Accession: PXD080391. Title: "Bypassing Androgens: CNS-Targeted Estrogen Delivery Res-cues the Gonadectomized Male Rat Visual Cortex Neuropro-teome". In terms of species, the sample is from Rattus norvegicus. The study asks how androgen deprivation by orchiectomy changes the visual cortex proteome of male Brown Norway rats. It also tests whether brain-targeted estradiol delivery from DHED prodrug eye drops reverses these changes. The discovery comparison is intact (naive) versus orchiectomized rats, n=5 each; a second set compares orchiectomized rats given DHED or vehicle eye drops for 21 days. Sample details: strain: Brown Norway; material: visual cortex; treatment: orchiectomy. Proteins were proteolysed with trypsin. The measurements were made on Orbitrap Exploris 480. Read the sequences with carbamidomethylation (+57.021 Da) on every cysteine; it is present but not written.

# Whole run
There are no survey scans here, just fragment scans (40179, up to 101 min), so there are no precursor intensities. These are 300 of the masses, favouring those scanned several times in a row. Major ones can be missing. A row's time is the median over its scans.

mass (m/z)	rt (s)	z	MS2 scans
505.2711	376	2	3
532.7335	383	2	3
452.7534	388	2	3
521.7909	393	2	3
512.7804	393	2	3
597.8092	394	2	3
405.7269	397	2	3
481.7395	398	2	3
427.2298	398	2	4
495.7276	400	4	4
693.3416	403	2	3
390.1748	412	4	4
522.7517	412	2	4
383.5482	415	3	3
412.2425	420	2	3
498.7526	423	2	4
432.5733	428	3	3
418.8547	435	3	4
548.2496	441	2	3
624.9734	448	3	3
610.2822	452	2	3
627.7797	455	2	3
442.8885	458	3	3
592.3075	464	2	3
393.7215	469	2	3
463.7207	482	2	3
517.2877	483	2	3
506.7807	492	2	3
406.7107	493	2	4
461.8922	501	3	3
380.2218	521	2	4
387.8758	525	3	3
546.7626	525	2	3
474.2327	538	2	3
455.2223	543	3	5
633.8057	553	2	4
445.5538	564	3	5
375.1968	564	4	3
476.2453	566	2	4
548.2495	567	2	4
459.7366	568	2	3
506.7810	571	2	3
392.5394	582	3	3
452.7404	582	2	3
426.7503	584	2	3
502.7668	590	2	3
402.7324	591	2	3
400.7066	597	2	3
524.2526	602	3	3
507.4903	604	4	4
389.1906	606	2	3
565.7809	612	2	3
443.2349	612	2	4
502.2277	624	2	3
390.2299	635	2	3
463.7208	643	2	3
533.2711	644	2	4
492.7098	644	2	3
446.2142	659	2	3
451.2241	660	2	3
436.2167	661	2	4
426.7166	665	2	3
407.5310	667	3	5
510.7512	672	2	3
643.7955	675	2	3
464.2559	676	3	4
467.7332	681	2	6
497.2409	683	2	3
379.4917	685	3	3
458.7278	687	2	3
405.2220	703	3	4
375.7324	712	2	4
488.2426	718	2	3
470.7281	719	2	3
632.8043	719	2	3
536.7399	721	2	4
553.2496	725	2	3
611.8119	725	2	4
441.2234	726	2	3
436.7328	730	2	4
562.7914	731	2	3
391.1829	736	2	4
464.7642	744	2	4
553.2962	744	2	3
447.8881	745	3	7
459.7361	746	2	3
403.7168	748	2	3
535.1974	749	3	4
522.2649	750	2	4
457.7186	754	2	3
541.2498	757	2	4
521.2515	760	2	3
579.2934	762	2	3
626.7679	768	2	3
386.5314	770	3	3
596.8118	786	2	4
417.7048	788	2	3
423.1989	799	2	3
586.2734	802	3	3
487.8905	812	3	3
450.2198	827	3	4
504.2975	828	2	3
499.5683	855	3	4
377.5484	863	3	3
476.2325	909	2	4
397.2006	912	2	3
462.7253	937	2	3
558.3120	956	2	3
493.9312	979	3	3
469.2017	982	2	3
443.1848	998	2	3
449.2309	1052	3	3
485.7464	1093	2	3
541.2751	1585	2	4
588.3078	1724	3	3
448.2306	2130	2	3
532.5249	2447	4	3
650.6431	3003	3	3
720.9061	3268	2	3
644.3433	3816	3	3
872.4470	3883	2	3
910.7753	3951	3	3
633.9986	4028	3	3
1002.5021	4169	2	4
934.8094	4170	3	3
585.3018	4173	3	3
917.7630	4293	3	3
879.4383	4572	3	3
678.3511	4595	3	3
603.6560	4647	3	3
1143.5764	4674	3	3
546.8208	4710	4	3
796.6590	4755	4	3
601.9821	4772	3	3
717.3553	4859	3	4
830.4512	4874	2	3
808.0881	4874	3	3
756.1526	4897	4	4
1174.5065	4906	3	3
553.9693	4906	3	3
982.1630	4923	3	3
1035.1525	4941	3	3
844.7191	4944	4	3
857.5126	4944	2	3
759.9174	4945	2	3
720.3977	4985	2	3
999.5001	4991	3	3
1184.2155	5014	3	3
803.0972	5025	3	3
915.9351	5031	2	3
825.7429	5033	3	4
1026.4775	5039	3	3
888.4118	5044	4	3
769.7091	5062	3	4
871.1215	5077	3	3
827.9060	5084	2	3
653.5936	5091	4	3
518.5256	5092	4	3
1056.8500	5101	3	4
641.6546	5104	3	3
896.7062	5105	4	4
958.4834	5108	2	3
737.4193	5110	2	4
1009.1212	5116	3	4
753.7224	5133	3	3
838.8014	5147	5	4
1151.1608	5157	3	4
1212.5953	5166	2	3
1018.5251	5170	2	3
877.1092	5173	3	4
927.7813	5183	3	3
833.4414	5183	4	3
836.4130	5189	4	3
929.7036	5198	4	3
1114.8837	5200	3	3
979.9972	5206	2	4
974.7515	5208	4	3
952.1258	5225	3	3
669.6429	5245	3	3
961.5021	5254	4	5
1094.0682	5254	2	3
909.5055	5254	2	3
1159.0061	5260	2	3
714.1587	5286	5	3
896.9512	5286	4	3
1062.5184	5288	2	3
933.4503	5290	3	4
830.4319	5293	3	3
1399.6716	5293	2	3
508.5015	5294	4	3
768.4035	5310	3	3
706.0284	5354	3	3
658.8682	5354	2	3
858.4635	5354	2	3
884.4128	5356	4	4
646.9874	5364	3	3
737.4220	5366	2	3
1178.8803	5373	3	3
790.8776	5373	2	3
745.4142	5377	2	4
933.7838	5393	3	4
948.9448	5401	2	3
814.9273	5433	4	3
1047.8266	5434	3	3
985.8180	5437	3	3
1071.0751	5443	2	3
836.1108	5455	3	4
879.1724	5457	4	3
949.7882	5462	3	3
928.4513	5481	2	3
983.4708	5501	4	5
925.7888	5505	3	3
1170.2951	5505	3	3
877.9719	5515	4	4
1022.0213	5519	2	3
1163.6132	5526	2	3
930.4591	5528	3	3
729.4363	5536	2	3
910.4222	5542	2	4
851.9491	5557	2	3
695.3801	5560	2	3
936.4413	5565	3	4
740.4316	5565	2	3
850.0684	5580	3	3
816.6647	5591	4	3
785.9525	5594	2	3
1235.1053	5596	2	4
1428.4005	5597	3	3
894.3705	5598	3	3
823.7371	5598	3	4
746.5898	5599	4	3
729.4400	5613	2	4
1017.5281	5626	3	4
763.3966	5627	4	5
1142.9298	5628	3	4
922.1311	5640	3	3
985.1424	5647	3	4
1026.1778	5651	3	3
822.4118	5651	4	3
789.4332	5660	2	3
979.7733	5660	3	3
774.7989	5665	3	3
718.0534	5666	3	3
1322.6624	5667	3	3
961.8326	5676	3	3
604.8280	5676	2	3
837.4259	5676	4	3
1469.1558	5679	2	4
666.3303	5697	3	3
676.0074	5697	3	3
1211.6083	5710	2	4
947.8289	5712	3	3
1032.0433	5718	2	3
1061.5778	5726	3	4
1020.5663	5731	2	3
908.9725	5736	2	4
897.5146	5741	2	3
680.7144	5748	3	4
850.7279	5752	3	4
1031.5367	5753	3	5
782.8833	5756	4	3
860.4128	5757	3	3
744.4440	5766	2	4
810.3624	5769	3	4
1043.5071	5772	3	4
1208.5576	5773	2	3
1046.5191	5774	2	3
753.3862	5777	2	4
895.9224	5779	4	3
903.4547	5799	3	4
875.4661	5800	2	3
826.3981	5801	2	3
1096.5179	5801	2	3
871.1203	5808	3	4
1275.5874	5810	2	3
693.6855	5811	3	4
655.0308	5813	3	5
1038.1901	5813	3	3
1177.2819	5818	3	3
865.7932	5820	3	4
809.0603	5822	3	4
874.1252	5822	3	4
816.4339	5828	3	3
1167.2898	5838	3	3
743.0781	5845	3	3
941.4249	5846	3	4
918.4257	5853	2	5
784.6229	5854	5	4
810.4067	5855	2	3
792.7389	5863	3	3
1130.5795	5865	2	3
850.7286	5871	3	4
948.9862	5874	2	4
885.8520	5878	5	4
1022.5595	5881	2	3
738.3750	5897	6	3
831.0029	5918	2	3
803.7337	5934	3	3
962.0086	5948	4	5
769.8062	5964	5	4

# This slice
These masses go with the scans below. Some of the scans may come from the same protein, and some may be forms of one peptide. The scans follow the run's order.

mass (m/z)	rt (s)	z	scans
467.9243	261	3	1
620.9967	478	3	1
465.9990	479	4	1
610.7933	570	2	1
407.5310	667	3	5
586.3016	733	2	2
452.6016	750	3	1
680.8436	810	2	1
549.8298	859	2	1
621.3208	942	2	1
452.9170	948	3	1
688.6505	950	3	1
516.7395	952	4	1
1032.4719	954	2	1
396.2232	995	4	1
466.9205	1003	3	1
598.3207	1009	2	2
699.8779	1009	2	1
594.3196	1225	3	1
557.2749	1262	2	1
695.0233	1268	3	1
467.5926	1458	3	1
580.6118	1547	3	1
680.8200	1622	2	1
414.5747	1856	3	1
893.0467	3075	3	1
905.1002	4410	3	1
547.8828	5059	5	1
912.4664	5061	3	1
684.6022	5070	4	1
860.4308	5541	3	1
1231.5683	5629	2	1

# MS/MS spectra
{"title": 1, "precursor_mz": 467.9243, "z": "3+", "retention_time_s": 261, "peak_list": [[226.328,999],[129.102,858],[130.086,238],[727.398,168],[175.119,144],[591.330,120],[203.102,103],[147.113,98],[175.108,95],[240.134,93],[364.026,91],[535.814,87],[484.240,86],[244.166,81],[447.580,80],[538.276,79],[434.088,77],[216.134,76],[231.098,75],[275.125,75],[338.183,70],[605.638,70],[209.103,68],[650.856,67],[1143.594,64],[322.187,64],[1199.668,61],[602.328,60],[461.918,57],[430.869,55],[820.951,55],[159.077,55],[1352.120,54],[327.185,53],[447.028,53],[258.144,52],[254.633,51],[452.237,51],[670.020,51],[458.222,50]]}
Sequences that fit:
#1 TTESKKPEEKPK - 99%
Source protein: Neurofilament heavy polypeptide (Nefh, P16884)
Fragment assignments:
ion	m/z
y1	147.113
y2	244.166
y6	727.398
y9^2	535.814
y10	1199.668
y11^2	650.856
b2	203.102
b6^2	338.183
y1-H2O	129.102
y1-NH3	130.086
y10-H2O^2	591.330
a2	175.108
prec-H2O^3	461.918
int. KPEE	484.240

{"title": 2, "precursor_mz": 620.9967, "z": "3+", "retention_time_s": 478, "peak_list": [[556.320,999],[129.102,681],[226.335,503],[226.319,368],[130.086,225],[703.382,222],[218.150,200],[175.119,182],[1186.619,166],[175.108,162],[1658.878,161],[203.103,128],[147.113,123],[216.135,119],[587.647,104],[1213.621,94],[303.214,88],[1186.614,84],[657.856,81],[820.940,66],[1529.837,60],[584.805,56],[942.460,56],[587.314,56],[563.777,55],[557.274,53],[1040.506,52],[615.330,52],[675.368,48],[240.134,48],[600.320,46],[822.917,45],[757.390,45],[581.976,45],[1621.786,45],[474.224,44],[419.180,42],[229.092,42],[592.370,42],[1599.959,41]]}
Against scan 1, the neutral mass is about 459.22 Da heavier. Recurring here: that scan's b2 and y1. Shifted by that mass: that scan's y2 to 703.382 (y6 here), y6 to 1186.614 (y10 here), y10 to 1658.878 (y14 here).
Sequences that fit:
#1 TTESKKPEEKPKMEAK - 99%
Source protein: Neurofilament heavy polypeptide (Nefh, P16884)
Fragment assignments:
ion	m/z
y1	147.113
y2	218.150
y6	703.382
y10	1186.614
y11^2	657.856
y13	1529.837
y14	1658.878
y15^3	587.314
b2	203.103
b4	419.180
b6	675.368
y1-H2O	129.102
y1-NH3	130.086
y10-H2O^2	584.805
y14-H2O^2	820.940
a2	175.108
int. PKMEA	557.274
y15^3 M+1	587.647

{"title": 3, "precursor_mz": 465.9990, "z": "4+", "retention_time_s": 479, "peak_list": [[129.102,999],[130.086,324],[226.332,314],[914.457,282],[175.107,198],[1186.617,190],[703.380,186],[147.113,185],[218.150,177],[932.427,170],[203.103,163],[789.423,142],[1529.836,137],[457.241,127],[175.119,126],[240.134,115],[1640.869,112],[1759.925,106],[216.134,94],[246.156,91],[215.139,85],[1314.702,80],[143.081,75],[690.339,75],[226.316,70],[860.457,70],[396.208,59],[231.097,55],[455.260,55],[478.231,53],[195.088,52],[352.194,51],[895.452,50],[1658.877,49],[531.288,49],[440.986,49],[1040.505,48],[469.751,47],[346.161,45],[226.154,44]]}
Same neutral mass as scan 2, in a different charge state and at about the same time. Recurring here: scan 2's b2, y1, y2, y6, y10, y13 and y14.
Sequences that fit:
#1 TTESKKPEEKPKMEAK - 99%
Source protein: Neurofilament heavy polypeptide (Nefh, P16884)
Fragment assignments:
ion	m/z
y1	147.113
y2	218.150
y4	478.231
y6	703.380
y6^2	352.194
y10	1186.617
y10^3	396.208
y11	1314.702
y13	1529.836
y14	1658.877
y15	1759.925
b2	203.103
y1-H2O	129.102
y1-NH3	130.086
y14-H2O	1640.869
a2	175.107

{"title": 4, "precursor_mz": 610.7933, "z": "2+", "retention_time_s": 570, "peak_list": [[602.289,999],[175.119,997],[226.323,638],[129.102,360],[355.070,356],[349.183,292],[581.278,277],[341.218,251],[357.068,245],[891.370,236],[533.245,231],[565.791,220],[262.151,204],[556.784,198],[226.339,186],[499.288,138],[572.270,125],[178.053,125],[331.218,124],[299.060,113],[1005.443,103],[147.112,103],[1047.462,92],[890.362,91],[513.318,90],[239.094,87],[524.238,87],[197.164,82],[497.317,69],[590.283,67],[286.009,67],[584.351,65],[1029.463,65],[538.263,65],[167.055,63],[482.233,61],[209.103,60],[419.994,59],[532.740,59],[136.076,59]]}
Sequences that fit:
#1 ERLESCDRR - 85%
Source protein: Cytochrome b-c1 complex subunit 6, mitochondrial (Uqcrh, Q5M9I5)
Fragment assignments:
ion	m/z
y1	175.119
y2	331.218
b7	890.362
prec-NH3^2	602.289

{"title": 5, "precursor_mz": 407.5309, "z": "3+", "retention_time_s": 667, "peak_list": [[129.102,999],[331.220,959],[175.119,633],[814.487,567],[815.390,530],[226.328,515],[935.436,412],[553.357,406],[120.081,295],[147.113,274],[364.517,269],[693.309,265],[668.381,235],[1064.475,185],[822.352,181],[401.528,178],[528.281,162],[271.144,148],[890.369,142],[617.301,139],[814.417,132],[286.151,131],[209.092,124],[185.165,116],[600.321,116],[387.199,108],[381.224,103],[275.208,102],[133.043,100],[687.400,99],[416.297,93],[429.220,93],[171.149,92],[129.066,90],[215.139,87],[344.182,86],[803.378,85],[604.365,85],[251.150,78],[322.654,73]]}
Same neutral mass as scan 4, in a different charge state, but 2 min later. Recurring here: that scan's b7, y1 and y2.
Sequences that fit:
#1 ERLESCDRR - 99%
Source protein: Cytochrome b-c1 complex subunit 6, mitochondrial (Uqcrh, Q5M9I5)
Fragment assignments:
ion	m/z
y1	175.119
y2	331.220
y5	693.309
y6	822.352
y7	935.436
y8^3	364.517
b2	286.151
b4	528.281
b7	890.369
y3-NH3	429.220
b3-H2O	381.224
prec-H2O^3	401.528
immonium C(cam)	133.043

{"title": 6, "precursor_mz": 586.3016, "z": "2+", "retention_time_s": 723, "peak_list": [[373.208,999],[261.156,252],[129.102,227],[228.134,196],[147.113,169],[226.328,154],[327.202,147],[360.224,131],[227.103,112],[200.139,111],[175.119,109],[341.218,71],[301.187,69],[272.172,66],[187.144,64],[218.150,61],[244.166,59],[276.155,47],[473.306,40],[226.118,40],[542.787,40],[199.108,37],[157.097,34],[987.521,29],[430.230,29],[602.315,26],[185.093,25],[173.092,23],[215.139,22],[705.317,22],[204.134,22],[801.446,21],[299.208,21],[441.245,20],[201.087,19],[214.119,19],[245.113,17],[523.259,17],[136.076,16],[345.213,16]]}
Sequences that fit:
#1 SPGEAKSPAEAK - 90%
Source protein: Neurofilament heavy polypeptide (Nefh, P16884)
Fragment assignments:
ion	m/z
y1	147.113
y2	218.150
y6	602.315
y8	801.446
y10	987.521
y11^2	542.787
b2	185.093
y1-H2O	129.102
y2-H2O	200.139
a2	157.097
a3	214.119

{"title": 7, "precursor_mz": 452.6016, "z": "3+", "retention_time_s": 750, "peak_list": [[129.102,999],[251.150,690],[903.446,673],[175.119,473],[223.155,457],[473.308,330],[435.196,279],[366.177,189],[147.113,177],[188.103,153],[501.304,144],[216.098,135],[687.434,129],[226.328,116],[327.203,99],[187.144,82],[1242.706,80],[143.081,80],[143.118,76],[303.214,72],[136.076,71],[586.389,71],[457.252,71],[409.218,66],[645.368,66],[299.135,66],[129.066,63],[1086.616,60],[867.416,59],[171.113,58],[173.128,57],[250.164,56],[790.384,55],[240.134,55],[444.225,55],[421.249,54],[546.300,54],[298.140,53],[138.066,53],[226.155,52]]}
Sequences that fit:
#1 LGVKEEAKPKEK - 85%
#2 GIVGVENVAELKK - 5%
Another sequence also explains some of the peaks.
Source protein: Neurofilament heavy polypeptide (Nefh, P16884)
Fragment assignments for the leading candidate:
ion	m/z
y1	147.113
y4	501.304
y9	1086.616
y11	1242.706
b2	171.113
y1-H2O	129.102
a2	143.118

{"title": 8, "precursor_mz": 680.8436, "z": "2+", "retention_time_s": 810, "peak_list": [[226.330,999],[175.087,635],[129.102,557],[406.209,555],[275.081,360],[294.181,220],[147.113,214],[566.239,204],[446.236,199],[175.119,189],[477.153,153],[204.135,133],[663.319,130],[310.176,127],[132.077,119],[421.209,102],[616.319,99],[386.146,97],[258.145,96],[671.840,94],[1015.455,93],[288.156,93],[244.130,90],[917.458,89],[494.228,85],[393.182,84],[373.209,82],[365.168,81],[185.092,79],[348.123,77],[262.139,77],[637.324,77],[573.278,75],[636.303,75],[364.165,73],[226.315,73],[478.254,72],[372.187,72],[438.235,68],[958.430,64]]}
Sequences that fit:
#1 SPMKEEAKSPEK - 90%
Source protein: Neurofilament heavy polypeptide (Nefh, P16884)
Fragment assignments:
ion	m/z
y1	147.113
y3	373.209
y8	917.458
y11^2	637.324
b2	185.092
y1-H2O	129.102
y2-H2O	258.145
prec-H2O^2	671.840

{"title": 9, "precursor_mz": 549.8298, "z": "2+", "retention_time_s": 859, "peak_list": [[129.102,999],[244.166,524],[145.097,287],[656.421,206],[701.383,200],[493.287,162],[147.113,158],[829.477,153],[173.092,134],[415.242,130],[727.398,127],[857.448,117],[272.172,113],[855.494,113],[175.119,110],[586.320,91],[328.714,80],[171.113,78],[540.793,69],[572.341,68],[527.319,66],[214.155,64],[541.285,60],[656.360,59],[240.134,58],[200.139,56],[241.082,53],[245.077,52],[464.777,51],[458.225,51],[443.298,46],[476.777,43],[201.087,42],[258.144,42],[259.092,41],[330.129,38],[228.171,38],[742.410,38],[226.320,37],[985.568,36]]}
Relative to scan 7, this peptide measures about 257.14 Da lighter. The peaks in common include that scan's b2 and y1. Shifted by that mass: scan 7's y4 to 244.166 (y2 here), y9 to 829.477 (y7 here), y11 to 985.568 (y9 here).
Sequences that fit:
#1 LGVKEEAKPK - 99%
Source protein: Neurofilament heavy polypeptide (Nefh, P16884)
Fragment assignments:
ion	m/z
y1	147.113
y2	244.166
y4	443.298
y5	572.341
y6	701.383
y7	829.477
y7^2	415.242
y8^2	464.777
y9	985.568
y9^2	493.287
b2	171.113
b5	527.319
b6	656.360
b7	727.398
b8	855.494
b9^2	476.777
y1-H2O	129.102
int. EA-CO	173.092
int. AK	200.139
int. EA	201.087
int. VK	228.171
int. KE-H2O	240.134
int. EE-H2O	241.082
int. KE	258.144
int. EE	259.092
int. EEA	330.129
int. KEEA	458.225

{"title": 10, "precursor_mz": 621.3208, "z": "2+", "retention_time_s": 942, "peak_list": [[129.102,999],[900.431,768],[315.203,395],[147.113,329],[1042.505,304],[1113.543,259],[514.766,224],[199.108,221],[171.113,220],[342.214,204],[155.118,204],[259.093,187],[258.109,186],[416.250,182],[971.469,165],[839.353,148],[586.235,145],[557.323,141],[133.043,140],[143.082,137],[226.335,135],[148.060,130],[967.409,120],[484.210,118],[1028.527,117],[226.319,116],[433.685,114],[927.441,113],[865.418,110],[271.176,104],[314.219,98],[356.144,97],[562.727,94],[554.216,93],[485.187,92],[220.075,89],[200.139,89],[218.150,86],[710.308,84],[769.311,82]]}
Sequences that fit:
#1 KAAAPEEETPAK - 99%
Source protein: Neurofilament heavy polypeptide (Nefh, P16884)
Fragment assignments:
ion	m/z
y1	147.113
y2	218.150
y3	315.203
y4	416.250
y8	900.431
y9	971.469
y10	1042.505
y11	1113.543
b2	200.139
b3	271.176
b4	342.214
b9	927.441
y1-H2O	129.102
a4	314.219
int. PEE	356.144
int. PEEE	485.187
int. PEEET	586.235

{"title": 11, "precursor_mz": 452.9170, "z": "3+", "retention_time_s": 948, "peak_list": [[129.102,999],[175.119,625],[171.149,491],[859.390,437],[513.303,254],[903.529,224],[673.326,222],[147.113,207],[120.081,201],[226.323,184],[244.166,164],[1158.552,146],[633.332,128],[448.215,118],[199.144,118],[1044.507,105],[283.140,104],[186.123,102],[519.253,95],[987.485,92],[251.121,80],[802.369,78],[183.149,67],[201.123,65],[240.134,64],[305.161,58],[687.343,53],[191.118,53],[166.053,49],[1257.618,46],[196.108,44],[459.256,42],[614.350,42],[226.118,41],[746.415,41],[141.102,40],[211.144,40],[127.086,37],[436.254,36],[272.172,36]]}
Sequences that fit:
#1 KVEEEKTPATPK - 90%
Source protein: Neurofilament heavy polypeptide (Nefh, P16884)
Fragment assignments:
ion	m/z
y1	147.113
y2	244.166
y5	513.303
y6	614.350
y1-H2O	129.102
b2-NH3	211.144
Likely also present: VVNGKGEGPASADR/3 at m/z 452.90, with y1 175.119, b2 199.144, y4 448.215, y5 519.253, y7 673.326, y8 802.369, y9 859.390, y10 987.485, y11 1044.507, y12 1158.552, y13 1257.618

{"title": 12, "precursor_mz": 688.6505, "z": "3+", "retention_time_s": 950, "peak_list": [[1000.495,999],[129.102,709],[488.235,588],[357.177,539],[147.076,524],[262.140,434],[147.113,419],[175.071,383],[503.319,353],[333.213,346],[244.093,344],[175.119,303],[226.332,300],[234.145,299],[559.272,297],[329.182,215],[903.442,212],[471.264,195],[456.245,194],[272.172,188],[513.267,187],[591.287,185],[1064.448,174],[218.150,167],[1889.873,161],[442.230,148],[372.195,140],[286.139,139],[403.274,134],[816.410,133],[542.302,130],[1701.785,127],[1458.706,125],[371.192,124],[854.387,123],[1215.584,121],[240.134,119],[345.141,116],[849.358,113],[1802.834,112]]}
Sequences that fit:
#1 SSSTDQKDSQPSEKAPEDK - 99%
Source protein: Neurofilament heavy polypeptide (Nefh, P16884)
Fragment assignments:
ion	m/z
y1	147.113
y2	262.140
y4	488.235
y5	559.272
y7	816.410
y8	903.442
y9	1000.495
y11	1215.584
y13	1458.706
y15	1701.785
y17	1889.873
b2	175.071
b8	849.358
b10	1064.448
y1-H2O	129.102
b3-H2O	244.093
b4-H2O	345.141
a2	147.076
int. EKA	329.182
int. PSEK	442.230
int. PSEKA	513.267

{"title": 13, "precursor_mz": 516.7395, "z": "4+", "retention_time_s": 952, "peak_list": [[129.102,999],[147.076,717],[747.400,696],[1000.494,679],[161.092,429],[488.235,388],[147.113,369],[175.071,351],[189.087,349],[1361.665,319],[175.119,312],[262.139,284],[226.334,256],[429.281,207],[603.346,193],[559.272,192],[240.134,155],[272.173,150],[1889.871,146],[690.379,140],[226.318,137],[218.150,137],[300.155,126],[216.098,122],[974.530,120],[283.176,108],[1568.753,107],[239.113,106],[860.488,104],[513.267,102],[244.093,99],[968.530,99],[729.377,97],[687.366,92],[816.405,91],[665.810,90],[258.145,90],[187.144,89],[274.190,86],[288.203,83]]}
Same neutral mass as scan 12, at another charge and at about the same time. Shared peaks include that scan's b2, y1, y2, y4, y5, y7, y9 and y17.
Sequences that fit:
#1 SSSTDQKDSQPSEKAPEDK - 99%
Source protein: Neurofilament heavy polypeptide (Nefh, P16884)
Fragment assignments:
ion	m/z
y1	147.113
y2	262.139
y4	488.235
y5	559.272
y6	687.366
y7	816.405
y9	1000.494
y12^2	665.810
y17	1889.871
b2	175.071
y1-H2O	129.102
y14-H2O	1568.753
b3-H2O	244.093
a2	147.076
int. PSEKA	513.267
Likely also present: STGDSQNLGSSSPGKK/3 at m/z 517.25, with b2 189.087, y4 429.281, y6 603.346, y7 690.379, y8 747.400, y9 860.488, y10 974.530, y14 1361.665

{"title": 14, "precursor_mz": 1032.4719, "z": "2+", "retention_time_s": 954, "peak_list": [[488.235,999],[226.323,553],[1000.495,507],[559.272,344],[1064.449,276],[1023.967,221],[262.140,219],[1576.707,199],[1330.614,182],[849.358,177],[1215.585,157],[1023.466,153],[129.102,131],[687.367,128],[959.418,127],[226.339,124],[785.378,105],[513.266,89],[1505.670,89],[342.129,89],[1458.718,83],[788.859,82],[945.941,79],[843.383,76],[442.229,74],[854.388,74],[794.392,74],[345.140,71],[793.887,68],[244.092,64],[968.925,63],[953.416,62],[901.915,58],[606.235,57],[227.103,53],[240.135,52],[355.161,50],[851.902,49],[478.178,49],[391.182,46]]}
The same neutral mass as scan 13, in a different charge state and at about the same time. Shared peaks include that scan's y2, y4, y5, y6 and y9.
Sequences that fit:
#1 SSSTDQKDSQPSEKAPEDK - 99%
Source protein: Neurofilament heavy polypeptide (Nefh, P16884)
Fragment assignments:
ion	m/z
y2	262.140
y3	391.182
y4	488.235
y5	559.272
y6	687.367
y9	1000.495
y11	1215.585
y12	1330.614
y13	1458.718
y14^2	793.887
b5	478.178
b6	606.235
b8	849.358
b10	1064.449
b14	1505.670
b15	1576.707
b15^2	788.859
b18^2	959.418
y1-H2O	129.102
y14-NH3^2	785.378
b3-H2O	244.092
b4-H2O	345.140
prec-H2O^2	1023.466
prec-NH3^2	1023.967
int. PE	227.103
int. PED	342.129
int. PSEK	442.229
int. PSEKA	513.266
y14^2 M+1	794.392

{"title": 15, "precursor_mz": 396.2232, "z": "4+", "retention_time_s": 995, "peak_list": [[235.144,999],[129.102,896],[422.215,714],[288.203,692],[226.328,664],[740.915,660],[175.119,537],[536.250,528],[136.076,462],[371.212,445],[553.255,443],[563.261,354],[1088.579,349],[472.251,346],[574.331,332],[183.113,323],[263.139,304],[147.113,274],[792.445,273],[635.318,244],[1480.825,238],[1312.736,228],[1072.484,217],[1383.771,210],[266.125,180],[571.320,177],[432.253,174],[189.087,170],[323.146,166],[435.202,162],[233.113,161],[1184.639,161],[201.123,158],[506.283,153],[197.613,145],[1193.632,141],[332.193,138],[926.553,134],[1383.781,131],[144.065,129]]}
Sequences that fit:
#1 TPAKEEAKRPADIR - 99%
Source protein: Neurofilament heavy polypeptide (Nefh, P16884)
Fragment assignments:
ion	m/z
y1	175.119
y2	288.203
y5	571.320
y8	926.553
y10	1184.639
y11	1312.736
y12	1383.771
y13	1480.825
y13^2	740.915
b9^2	506.283

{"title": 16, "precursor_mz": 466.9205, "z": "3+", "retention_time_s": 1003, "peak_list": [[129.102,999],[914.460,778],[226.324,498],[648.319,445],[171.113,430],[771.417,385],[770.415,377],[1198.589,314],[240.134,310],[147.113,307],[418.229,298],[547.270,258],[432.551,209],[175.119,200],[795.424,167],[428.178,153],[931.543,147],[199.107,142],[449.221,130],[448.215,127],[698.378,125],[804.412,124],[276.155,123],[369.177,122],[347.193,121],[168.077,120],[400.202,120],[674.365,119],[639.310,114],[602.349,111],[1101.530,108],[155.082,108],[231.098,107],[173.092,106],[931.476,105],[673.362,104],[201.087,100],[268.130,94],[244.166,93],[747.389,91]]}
Sequences that fit:
#1 AEEKEPLTEKPK - 90%
Source protein: Neurofilament heavy polypeptide (Nefh, P16884)
Fragment assignments:
ion	m/z
y1	147.113
y2	244.166
y5	602.349
b2	201.087
y1-H2O	129.102
a2	173.092
Likely also present: QGVTEAAEK/2 at m/z 466.74, with y2 276.155, y3 347.193, y4 418.229, y5 547.270, y6 648.319, y7 747.389, y8 804.412

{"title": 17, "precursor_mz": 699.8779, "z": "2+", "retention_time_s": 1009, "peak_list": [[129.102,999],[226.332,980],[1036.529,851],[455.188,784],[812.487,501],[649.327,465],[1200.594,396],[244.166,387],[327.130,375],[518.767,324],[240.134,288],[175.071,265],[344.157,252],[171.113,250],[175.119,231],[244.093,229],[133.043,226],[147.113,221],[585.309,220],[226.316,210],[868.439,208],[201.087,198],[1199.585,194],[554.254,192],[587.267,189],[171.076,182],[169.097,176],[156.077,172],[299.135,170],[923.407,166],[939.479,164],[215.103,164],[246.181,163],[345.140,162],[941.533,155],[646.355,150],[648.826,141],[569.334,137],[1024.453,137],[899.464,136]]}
The same neutral mass as scan 16, at another charge and at about the same time. Shared peaks include that scan's b2, y1 and y2.
Sequences that fit:
#1 AEEKEPLTEKPK - 90%
Source protein: Neurofilament heavy polypeptide (Nefh, P16884)
Fragment assignments:
ion	m/z
y1	147.113
y2	244.166
y7	812.487
y8	941.533
b2	201.087
b5	587.267
y1-H2O	129.102

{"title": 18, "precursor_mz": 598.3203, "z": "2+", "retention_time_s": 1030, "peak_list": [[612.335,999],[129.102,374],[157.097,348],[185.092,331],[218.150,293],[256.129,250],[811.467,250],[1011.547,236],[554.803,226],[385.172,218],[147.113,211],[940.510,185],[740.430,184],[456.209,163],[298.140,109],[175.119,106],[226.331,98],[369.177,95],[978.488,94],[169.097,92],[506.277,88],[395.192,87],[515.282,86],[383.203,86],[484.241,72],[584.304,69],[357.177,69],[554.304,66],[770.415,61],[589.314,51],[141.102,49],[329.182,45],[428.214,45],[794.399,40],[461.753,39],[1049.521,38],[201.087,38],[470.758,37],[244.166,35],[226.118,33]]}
Sequences that fit:
#1 SPAEAKPPAEAK - 99%
Source protein: Neurofilament heavy polypeptide (Nefh, P16884)
Fragment assignments:
ion	m/z
y1	147.113
y2	218.150
y5	515.282
y6	612.335
y7	740.430
y8	811.467
y9	940.510
y9^2	470.758
y10	1011.547
y10^2	506.277
y11^2	554.803
b2	185.092
b3	256.129
b4	385.172
b5	456.209
b6	584.304
b10	978.488
b11	1049.521
y1-H2O	129.102
y3-H2O	329.182
y9-H2O^2	461.753
a2	157.097
a4	357.177
a5	428.214
prec-H2O^2	589.314
int. PA-CO	141.102
int. PA	169.097
int. AE	201.087
int. PAE	298.140
int. PAEA	369.177
int. PPAE	395.192

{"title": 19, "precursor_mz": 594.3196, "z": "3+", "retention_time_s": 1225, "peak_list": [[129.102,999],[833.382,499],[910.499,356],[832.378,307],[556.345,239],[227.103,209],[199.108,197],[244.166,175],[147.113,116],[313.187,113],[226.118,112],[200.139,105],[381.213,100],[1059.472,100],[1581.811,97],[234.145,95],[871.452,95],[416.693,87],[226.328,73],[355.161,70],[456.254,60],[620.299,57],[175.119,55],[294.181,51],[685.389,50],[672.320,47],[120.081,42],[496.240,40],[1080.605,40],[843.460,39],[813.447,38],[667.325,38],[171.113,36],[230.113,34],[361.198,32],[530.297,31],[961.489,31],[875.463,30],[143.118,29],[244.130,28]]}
Sequences that fit:
#1 AKEEDKGLPQEPSKPK - 99%
Source protein: Neurofilament heavy polypeptide (Nefh, P16884)
Fragment assignments:
ion	m/z
y1	147.113
y2	244.166
y5	556.345
y6	685.389
y7	813.447
y8	910.499
y10	1080.605
y14	1581.811
b2	200.139
b8	871.452
y1-H2O	129.102
a8	843.460
int. PSK	313.187
Likely also present: GAPEPDTQESR/2 at m/z 593.77, with y1 175.119, b3 226.118, b4 355.161, y5 620.299, y7 832.378

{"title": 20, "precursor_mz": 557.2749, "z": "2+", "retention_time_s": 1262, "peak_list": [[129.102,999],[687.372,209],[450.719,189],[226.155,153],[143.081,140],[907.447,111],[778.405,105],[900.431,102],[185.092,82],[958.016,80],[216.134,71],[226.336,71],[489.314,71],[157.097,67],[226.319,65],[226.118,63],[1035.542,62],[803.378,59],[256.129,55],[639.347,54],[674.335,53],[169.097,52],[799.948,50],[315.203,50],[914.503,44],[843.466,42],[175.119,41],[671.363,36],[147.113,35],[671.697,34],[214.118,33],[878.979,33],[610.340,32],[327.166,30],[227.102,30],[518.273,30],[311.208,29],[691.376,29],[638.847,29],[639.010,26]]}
Against scan 10, the neutral mass is about 128.09 Da lighter. Recurring here: scan 10's y1, y3 and y8. Moved by the same mass: that scan's b3 to 143.081 (b2 here), b4 to 214.118 (b3 here).
Sequences that fit:
#1 AAAPEEETPAK - 99%
Source protein: Neurofilament heavy polypeptide (Nefh, P16884)
Fragment assignments:
ion	m/z
y1	147.113
y3	315.203
y6	674.335
y7	803.378
y8	900.431
y8^2	450.719
b2	143.081
b3	214.118
y1-H2O	129.102
Likely also present: SKPSAASPKPGALKESSDKVSR/4 at m/z 557.56, with y1 175.119, b2 216.134, y4 489.314, y6 691.376, y7 778.405, y8 907.447, y9 1035.542

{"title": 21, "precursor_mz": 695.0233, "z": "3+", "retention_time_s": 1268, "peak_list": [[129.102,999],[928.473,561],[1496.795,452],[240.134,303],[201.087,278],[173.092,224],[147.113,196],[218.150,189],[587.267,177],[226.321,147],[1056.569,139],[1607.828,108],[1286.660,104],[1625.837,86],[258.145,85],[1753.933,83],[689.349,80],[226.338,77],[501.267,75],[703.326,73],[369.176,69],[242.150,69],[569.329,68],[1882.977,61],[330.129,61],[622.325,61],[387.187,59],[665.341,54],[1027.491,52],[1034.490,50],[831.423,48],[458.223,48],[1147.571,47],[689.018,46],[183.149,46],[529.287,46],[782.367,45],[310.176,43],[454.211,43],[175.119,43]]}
Compared with scan 17, this peptide measures about 684.31 Da heavier. Recurring here: scan 17's b2, b5 and y1. Shifted by that mass: that scan's y2 to 928.473 (y9 here), y7 to 1496.795 (y14 here), y8 to 1625.837 (y15 here).
Sequences that fit:
#1 AEEKEPLTEKPKDSPGEAK - 99%
Source protein: Neurofilament heavy polypeptide (Nefh, P16884)
Fragment assignments:
ion	m/z
y1	147.113
y2	218.150
y5	501.267
y7	703.326
y8	831.423
y9	928.473
y10	1056.569
y12	1286.660
y14	1496.795
y15	1625.837
y16	1753.933
y17	1882.977
b2	201.087
b3	330.129
b4	458.223
b5	587.267
b9	1027.491
y1-H2O	129.102
y4-NH3	387.187
y15-H2O	1607.828
a2	173.092
prec-H2O^3	689.018
prec-NH3^3	689.349
int. EK-H2O	240.134
int. EK	258.145
int. PLTEK	569.329

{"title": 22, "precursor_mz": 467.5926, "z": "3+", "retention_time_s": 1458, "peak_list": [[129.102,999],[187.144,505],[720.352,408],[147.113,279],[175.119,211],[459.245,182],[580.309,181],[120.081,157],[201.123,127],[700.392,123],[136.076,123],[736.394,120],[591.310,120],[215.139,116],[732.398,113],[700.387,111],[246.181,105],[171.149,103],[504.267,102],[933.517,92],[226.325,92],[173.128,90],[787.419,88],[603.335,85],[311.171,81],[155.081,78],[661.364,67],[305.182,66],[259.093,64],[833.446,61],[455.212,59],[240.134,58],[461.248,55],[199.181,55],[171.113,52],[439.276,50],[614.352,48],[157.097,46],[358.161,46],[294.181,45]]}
Sequences that fit:
#1 KEEVKSPVEEVK - 99%
Source protein: Neurofilament heavy polypeptide (Nefh, P16884)
Fragment assignments:
ion	m/z
y1	147.113
y2	246.181
y4	504.267
y5	603.335
y6	700.387
y7	787.419
b5	614.352
y1-H2O	129.102
b2-H2O	240.134
Likely also present: VTASLAQSR/2 at m/z 466.76, with y1 175.119, b2 201.123, y4 461.248, y6 661.364, y7 732.398, y8 833.446

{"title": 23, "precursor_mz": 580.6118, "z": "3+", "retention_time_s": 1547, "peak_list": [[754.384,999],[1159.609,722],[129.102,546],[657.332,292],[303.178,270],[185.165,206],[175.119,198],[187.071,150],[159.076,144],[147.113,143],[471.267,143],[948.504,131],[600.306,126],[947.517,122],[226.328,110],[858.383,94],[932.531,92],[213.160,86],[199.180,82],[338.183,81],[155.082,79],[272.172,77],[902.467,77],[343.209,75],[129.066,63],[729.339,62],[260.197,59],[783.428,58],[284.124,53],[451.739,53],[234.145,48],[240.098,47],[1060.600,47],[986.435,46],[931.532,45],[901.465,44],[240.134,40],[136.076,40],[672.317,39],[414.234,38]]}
Sequences that fit:
#1 ADGEKVEEQPGEQAPR - 99%
Source protein: Hepatoma-derived growth factor-related protein 2 (Hdgfl2, Q925G1)
Fragment assignments:
ion	m/z
y1	175.119
y2	272.172
y3	343.209
y4	471.267
y6	657.332
y7	754.384
b2	187.071
b7	729.339
b8	858.383
b9	986.435
a2	159.076
int. PG	155.082
int. PGE	284.124
int. GEKV	414.234

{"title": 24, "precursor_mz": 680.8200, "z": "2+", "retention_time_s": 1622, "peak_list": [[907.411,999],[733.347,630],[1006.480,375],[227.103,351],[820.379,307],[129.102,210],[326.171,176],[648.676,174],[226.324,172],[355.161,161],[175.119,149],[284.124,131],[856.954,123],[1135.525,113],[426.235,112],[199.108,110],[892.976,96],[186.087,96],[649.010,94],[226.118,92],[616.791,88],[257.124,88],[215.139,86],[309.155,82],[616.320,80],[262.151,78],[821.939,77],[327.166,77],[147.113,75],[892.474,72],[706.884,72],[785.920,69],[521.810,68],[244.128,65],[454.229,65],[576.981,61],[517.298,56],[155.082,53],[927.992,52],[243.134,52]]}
Sequences that fit:
#1 AGPEVSSPGTSESR - 99%
Source protein: Adenosine 5'-monophosphoramidase HINT3 (Hint3, Q8K3P7)
Fragment assignments:
ion	m/z
y1	175.119
y2	262.151
y7	733.347
y8	820.379
y9	907.411
y10	1006.480
y11	1135.525
y12^2	616.791
b3	226.118
b4	355.161
b5	454.229
a4	327.166
a5	426.235
int. GP	155.082
int. PE-CO	199.108
int. PE	227.103
int. GPE	284.124
int. PEV	326.171

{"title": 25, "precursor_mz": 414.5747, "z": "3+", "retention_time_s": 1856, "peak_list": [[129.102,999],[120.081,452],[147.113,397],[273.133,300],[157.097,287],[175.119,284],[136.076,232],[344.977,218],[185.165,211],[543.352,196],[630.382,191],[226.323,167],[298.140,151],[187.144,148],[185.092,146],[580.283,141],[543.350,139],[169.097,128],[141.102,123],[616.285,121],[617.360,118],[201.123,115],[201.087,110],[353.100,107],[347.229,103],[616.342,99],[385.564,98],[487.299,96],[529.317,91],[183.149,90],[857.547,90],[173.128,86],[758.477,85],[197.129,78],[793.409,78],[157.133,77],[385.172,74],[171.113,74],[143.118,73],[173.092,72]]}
Sequences that fit:
#1 SPAEVKSPVTVK - 99%
Source protein: Neurofilament heavy polypeptide (Nefh, P16884)
Fragment assignments:
ion	m/z
y1	147.113
y3	347.229
y5	543.350
y6	630.382
y7	758.477
y8	857.547
y10^2	529.317
y11^3	385.564
b2	185.092
b4	385.172
y1-H2O	129.102
a2	157.097
int. PAE	298.140

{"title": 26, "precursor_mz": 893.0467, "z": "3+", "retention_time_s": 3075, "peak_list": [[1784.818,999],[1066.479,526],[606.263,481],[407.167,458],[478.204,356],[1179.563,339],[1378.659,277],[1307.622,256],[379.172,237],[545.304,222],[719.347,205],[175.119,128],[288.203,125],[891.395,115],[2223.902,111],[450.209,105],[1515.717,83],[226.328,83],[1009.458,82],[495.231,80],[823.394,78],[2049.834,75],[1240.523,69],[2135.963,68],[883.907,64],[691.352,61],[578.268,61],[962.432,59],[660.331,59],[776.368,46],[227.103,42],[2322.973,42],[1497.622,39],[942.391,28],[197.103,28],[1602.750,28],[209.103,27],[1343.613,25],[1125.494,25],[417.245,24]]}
Compared with scan 24, the neutral mass is about 1316.49 Da heavier. The peaks in common include that scan's y1. Shifted by that mass: that scan's y7 to 2049.834 (y17 here), y9 to 2223.902 (y19 here), y10 to 2322.973 (y20 here).
Sequences that fit:
#1 AGPEVSSPGTSESRDYDSNCVFCR - 60%
Source protein: Adenosine 5'-monophosphoramidase HINT3 (Hint3, Q8K3P7), if the peptide is right
Fragment assignments:
ion	m/z
y1	175.119
y7	942.391
y17	2049.834
y19	2223.902
y20	2322.973

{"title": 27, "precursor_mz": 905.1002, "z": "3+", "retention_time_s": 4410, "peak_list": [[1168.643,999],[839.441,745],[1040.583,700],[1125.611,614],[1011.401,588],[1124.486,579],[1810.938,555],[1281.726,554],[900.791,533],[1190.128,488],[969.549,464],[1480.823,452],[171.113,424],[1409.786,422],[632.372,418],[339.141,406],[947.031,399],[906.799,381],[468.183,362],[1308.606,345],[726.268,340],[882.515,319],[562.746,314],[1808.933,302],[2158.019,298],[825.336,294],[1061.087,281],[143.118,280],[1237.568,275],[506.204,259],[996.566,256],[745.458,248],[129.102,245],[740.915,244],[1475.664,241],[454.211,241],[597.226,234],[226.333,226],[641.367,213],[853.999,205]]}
Sequences that fit:
#1 VAAGQEPETELLYCENKDLVCFK - 60%
Source protein: Adenosine 5'-monophosphoramidase HINT3 (Hint3, Q8K3P7), if the peptide is right
Fragment assignments:
ion	m/z
y3	454.211
y11	1475.664
y17	2158.019
b2	171.113
y1-H2O	129.102
a2	143.118

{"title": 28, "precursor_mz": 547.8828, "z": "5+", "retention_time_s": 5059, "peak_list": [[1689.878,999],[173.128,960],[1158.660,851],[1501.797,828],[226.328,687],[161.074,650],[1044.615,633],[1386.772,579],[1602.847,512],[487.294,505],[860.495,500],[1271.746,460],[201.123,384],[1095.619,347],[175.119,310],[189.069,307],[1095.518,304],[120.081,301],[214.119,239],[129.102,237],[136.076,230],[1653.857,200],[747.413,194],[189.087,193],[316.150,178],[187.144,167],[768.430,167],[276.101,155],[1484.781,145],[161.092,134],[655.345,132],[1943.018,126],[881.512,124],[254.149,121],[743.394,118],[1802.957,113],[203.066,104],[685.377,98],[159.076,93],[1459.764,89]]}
Sequences that fit:
#1 GMSISDLAGTLSTDDLNALIAHAHRR - 99%
Source protein: MICOS complex subunit Mic60 (Immt, Q3KR86)
Fragment assignments:
ion	m/z
y1	175.119
y6	747.413
y7	860.495
y8^2	487.294
y9	1044.615
y10	1158.660
y11	1271.746
y12	1386.772
y13	1501.797
y14	1602.847
y15	1689.878
y16	1802.957
b2	189.069
b3	276.101
y12-NH3^2	685.377
y13-NH3	1484.781
y18-H2O	1943.018
a2	161.074
int. GT	159.076
int. ST-CO	161.092
int. SI-CO	173.128
int. ST	189.087
int. SI	201.123
int. SD	203.066
int. ISD	316.150

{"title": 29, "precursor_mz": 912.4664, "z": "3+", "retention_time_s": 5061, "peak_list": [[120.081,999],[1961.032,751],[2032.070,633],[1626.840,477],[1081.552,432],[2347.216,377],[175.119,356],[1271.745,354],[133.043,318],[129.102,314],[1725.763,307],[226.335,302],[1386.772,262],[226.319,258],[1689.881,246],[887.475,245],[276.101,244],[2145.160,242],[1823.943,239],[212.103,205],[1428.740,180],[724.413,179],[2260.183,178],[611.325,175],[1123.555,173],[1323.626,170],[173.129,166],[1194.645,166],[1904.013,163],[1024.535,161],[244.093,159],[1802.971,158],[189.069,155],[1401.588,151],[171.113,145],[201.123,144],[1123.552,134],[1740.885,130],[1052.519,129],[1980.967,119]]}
The same neutral mass as scan 28, at another charge and at about the same time. The peaks in common include scan 28's b2, b3, y1, y11, y12, y15 and y16.
Sequences that fit:
#1 GMSISDLAGTLSTDDLNALIAHAHRR - 99%
Source protein: MICOS complex subunit Mic60 (Immt, Q3KR86)
Fragment assignments:
ion	m/z
y1	175.119
y11	1271.745
y12	1386.772
y15	1689.881
y16	1802.971
y17	1904.013
y18	1961.032
y19	2032.070
y20	2145.160
y21	2260.183
y22	2347.216
b2	189.069
b3	276.101

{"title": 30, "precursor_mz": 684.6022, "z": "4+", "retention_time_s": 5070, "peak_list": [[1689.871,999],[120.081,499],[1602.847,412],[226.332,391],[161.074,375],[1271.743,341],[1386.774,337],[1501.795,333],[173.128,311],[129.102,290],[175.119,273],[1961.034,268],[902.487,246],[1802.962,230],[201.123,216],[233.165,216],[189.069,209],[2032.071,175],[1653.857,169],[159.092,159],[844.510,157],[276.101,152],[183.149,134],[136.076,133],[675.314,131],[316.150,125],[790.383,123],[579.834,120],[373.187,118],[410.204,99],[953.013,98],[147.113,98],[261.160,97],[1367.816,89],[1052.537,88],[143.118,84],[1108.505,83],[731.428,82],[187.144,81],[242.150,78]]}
Same neutral mass as scan 28, in a different charge state and at about the same time. Shared peaks include scan 28's b3, y1, y11, y12, y13, y14, y15 and y16.
Sequences that fit:
#1 GMSISDLAGTLSTDDLNALIAHAHRR - 90%
Source protein: MICOS complex subunit Mic60 (Immt, Q3KR86)
Fragment assignments:
ion	m/z
y1	175.119
y10^2	579.834
y11	1271.743
y12	1386.774
y13	1501.795
y14	1602.847
y15	1689.871
y16	1802.962
y18	1961.034
y19	2032.071
b2	189.069
b3	276.101
a2	161.074
int. SI-CO	173.128
int. SI	201.123
int. LAG	242.150
int. ISD	316.150

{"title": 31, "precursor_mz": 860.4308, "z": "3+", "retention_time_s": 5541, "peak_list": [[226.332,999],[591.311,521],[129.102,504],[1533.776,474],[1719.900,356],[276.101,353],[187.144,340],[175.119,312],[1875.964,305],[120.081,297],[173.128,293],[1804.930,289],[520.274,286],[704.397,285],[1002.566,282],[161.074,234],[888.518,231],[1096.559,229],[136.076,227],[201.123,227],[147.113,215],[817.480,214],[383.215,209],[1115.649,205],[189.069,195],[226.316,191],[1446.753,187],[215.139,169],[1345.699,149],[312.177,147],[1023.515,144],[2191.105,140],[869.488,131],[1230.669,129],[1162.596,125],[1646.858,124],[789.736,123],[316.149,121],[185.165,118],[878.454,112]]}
Compared with scan 29, the neutral mass is about 156.11 Da lighter. Shared peaks include scan 29's b2, b3 and y1. Moved by the same mass: that scan's y11 to 1115.649 (y10 here), y12 to 1230.669 (y11 here), y15 to 1533.776 (y14 here), y16 to 1646.858 (y15 here), y18 to 1804.930 (y17 here).
Sequences that fit:
#1 GMSISDLAGTLSTDDLNALIAHAHR - 99%
Source protein: MICOS complex subunit Mic60 (Immt, Q3KR86)
Fragment assignments:
ion	m/z
y1	175.119
y2	312.177
y3	383.215
y4	520.274
y5	591.311
y6	704.397
y7	817.480
y8	888.518
y9	1002.566
y10	1115.649
y11	1230.669
y12	1345.699
y13	1446.753
y14	1533.776
y15	1646.858
y17	1804.930
y18	1875.964
y21	2191.105
b2	189.069
b3	276.101
a2	161.074
int. SI-CO	173.128
int. TL-CO	187.144
int. SI	201.123
int. TL	215.139
int. ISD	316.149

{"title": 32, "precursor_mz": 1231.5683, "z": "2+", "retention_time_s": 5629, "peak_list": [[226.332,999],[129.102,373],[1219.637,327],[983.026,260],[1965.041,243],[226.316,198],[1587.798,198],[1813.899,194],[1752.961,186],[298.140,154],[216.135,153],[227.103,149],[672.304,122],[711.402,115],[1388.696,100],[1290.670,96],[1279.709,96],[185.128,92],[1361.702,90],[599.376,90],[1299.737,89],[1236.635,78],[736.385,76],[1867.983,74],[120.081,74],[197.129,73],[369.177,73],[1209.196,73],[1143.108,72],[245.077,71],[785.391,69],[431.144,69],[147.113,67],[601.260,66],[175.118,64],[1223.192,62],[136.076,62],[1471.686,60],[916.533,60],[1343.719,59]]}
Sequences that fit:
#1 AFDDEAPEPEAAPSLWEIEFAK - 90%
Source protein: Small ribosomal subunit protein mS31 (Mrps31, B0BN56)
Fragment assignments:
ion	m/z
y1	147.113
y6	736.385
y10	1219.637
y11	1290.670
y12	1361.702
y14	1587.798
y16	1813.899
y1-H2O	129.102
y14-H2O^2	785.391
int. EAP	298.140
int. PEAA	369.177
immonium F	120.081

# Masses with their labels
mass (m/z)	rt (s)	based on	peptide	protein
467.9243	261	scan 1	TTESKKPEEKPK	Nefh
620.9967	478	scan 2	TTESKKPEEKPKMEAK	Nefh
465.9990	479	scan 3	TTESKKPEEKPKMEAK	Nefh
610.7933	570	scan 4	ERLESCDRR	Uqcrh
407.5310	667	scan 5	ERLESCDRR	Uqcrh
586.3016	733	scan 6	SPGEAKSPAEAK	Nefh
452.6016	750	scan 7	LGVKEEAKPKEK	Nefh
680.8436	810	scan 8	SPMKEEAKSPEK	Nefh
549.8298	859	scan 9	LGVKEEAKPK	Nefh
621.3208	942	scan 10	KAAAPEEETPAK	Nefh
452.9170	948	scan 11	KVEEEKTPATPK	Nefh
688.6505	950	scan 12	SSSTDQKDSQPSEKAPEDK	Nefh
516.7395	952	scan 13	SSSTDQKDSQPSEKAPEDK	Nefh
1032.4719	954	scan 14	SSSTDQKDSQPSEKAPEDK	Nefh
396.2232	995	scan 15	TPAKEEAKRPADIR	Nefh
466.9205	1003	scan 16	AEEKEPLTEKPK	Nefh
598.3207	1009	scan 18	SPAEAKPPAEAK	Nefh
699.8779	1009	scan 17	AEEKEPLTEKPK	Nefh
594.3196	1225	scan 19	AKEEDKGLPQEPSKPK	Nefh
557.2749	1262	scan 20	AAAPEEETPAK	Nefh
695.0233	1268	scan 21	AEEKEPLTEKPKDSPGEAK	Nefh
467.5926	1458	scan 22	KEEVKSPVEEVK	Nefh
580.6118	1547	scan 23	ADGEKVEEQPGEQAPR	Hdgfl2
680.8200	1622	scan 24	AGPEVSSPGTSESR	Hint3
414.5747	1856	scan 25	SPAEVKSPVTVK	Nefh
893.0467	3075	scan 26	AGPEVSSPGTSESRDYDSNCVFCR (uncertain)	Hint3, if the peptide is right
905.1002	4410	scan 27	VAAGQEPETELLYCENKDLVCFK (uncertain)	Hint3, if the peptide is right
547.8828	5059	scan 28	GMSISDLAGTLSTDDLNALIAHAHRR	Immt
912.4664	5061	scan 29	GMSISDLAGTLSTDDLNALIAHAHRR	Immt
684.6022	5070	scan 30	GMSISDLAGTLSTDDLNALIAHAHRR	Immt
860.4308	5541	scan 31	GMSISDLAGTLSTDDLNALIAHAHR	Immt
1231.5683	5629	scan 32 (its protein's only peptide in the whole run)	AFDDEAPEPEAAPSLWEIEFAK	Mrps31 (rests on one peptide)

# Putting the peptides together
- Scans 1, 2, 3, 6, 7, 8, 9, 10, 11, 12, 13, 14, 15, 16, 17, 18, 19, 20, 21, 22 and 25: 17 peptides of Neurofilament heavy polypeptide (Nefh, P16884). These scans cover residues 594-605, 660-671, 720-731, 808-819, 832-845, 875-886, 893-904, 924-942, 950-973, 1010-1041 and 1048-1066 of its 1072 residues.
- Scans 28, 29, 30 and 31: 2 peptides of MICOS complex subunit Mic60 (Immt, Q3KR86). These scans cover residues 338-363 of its 609 residues.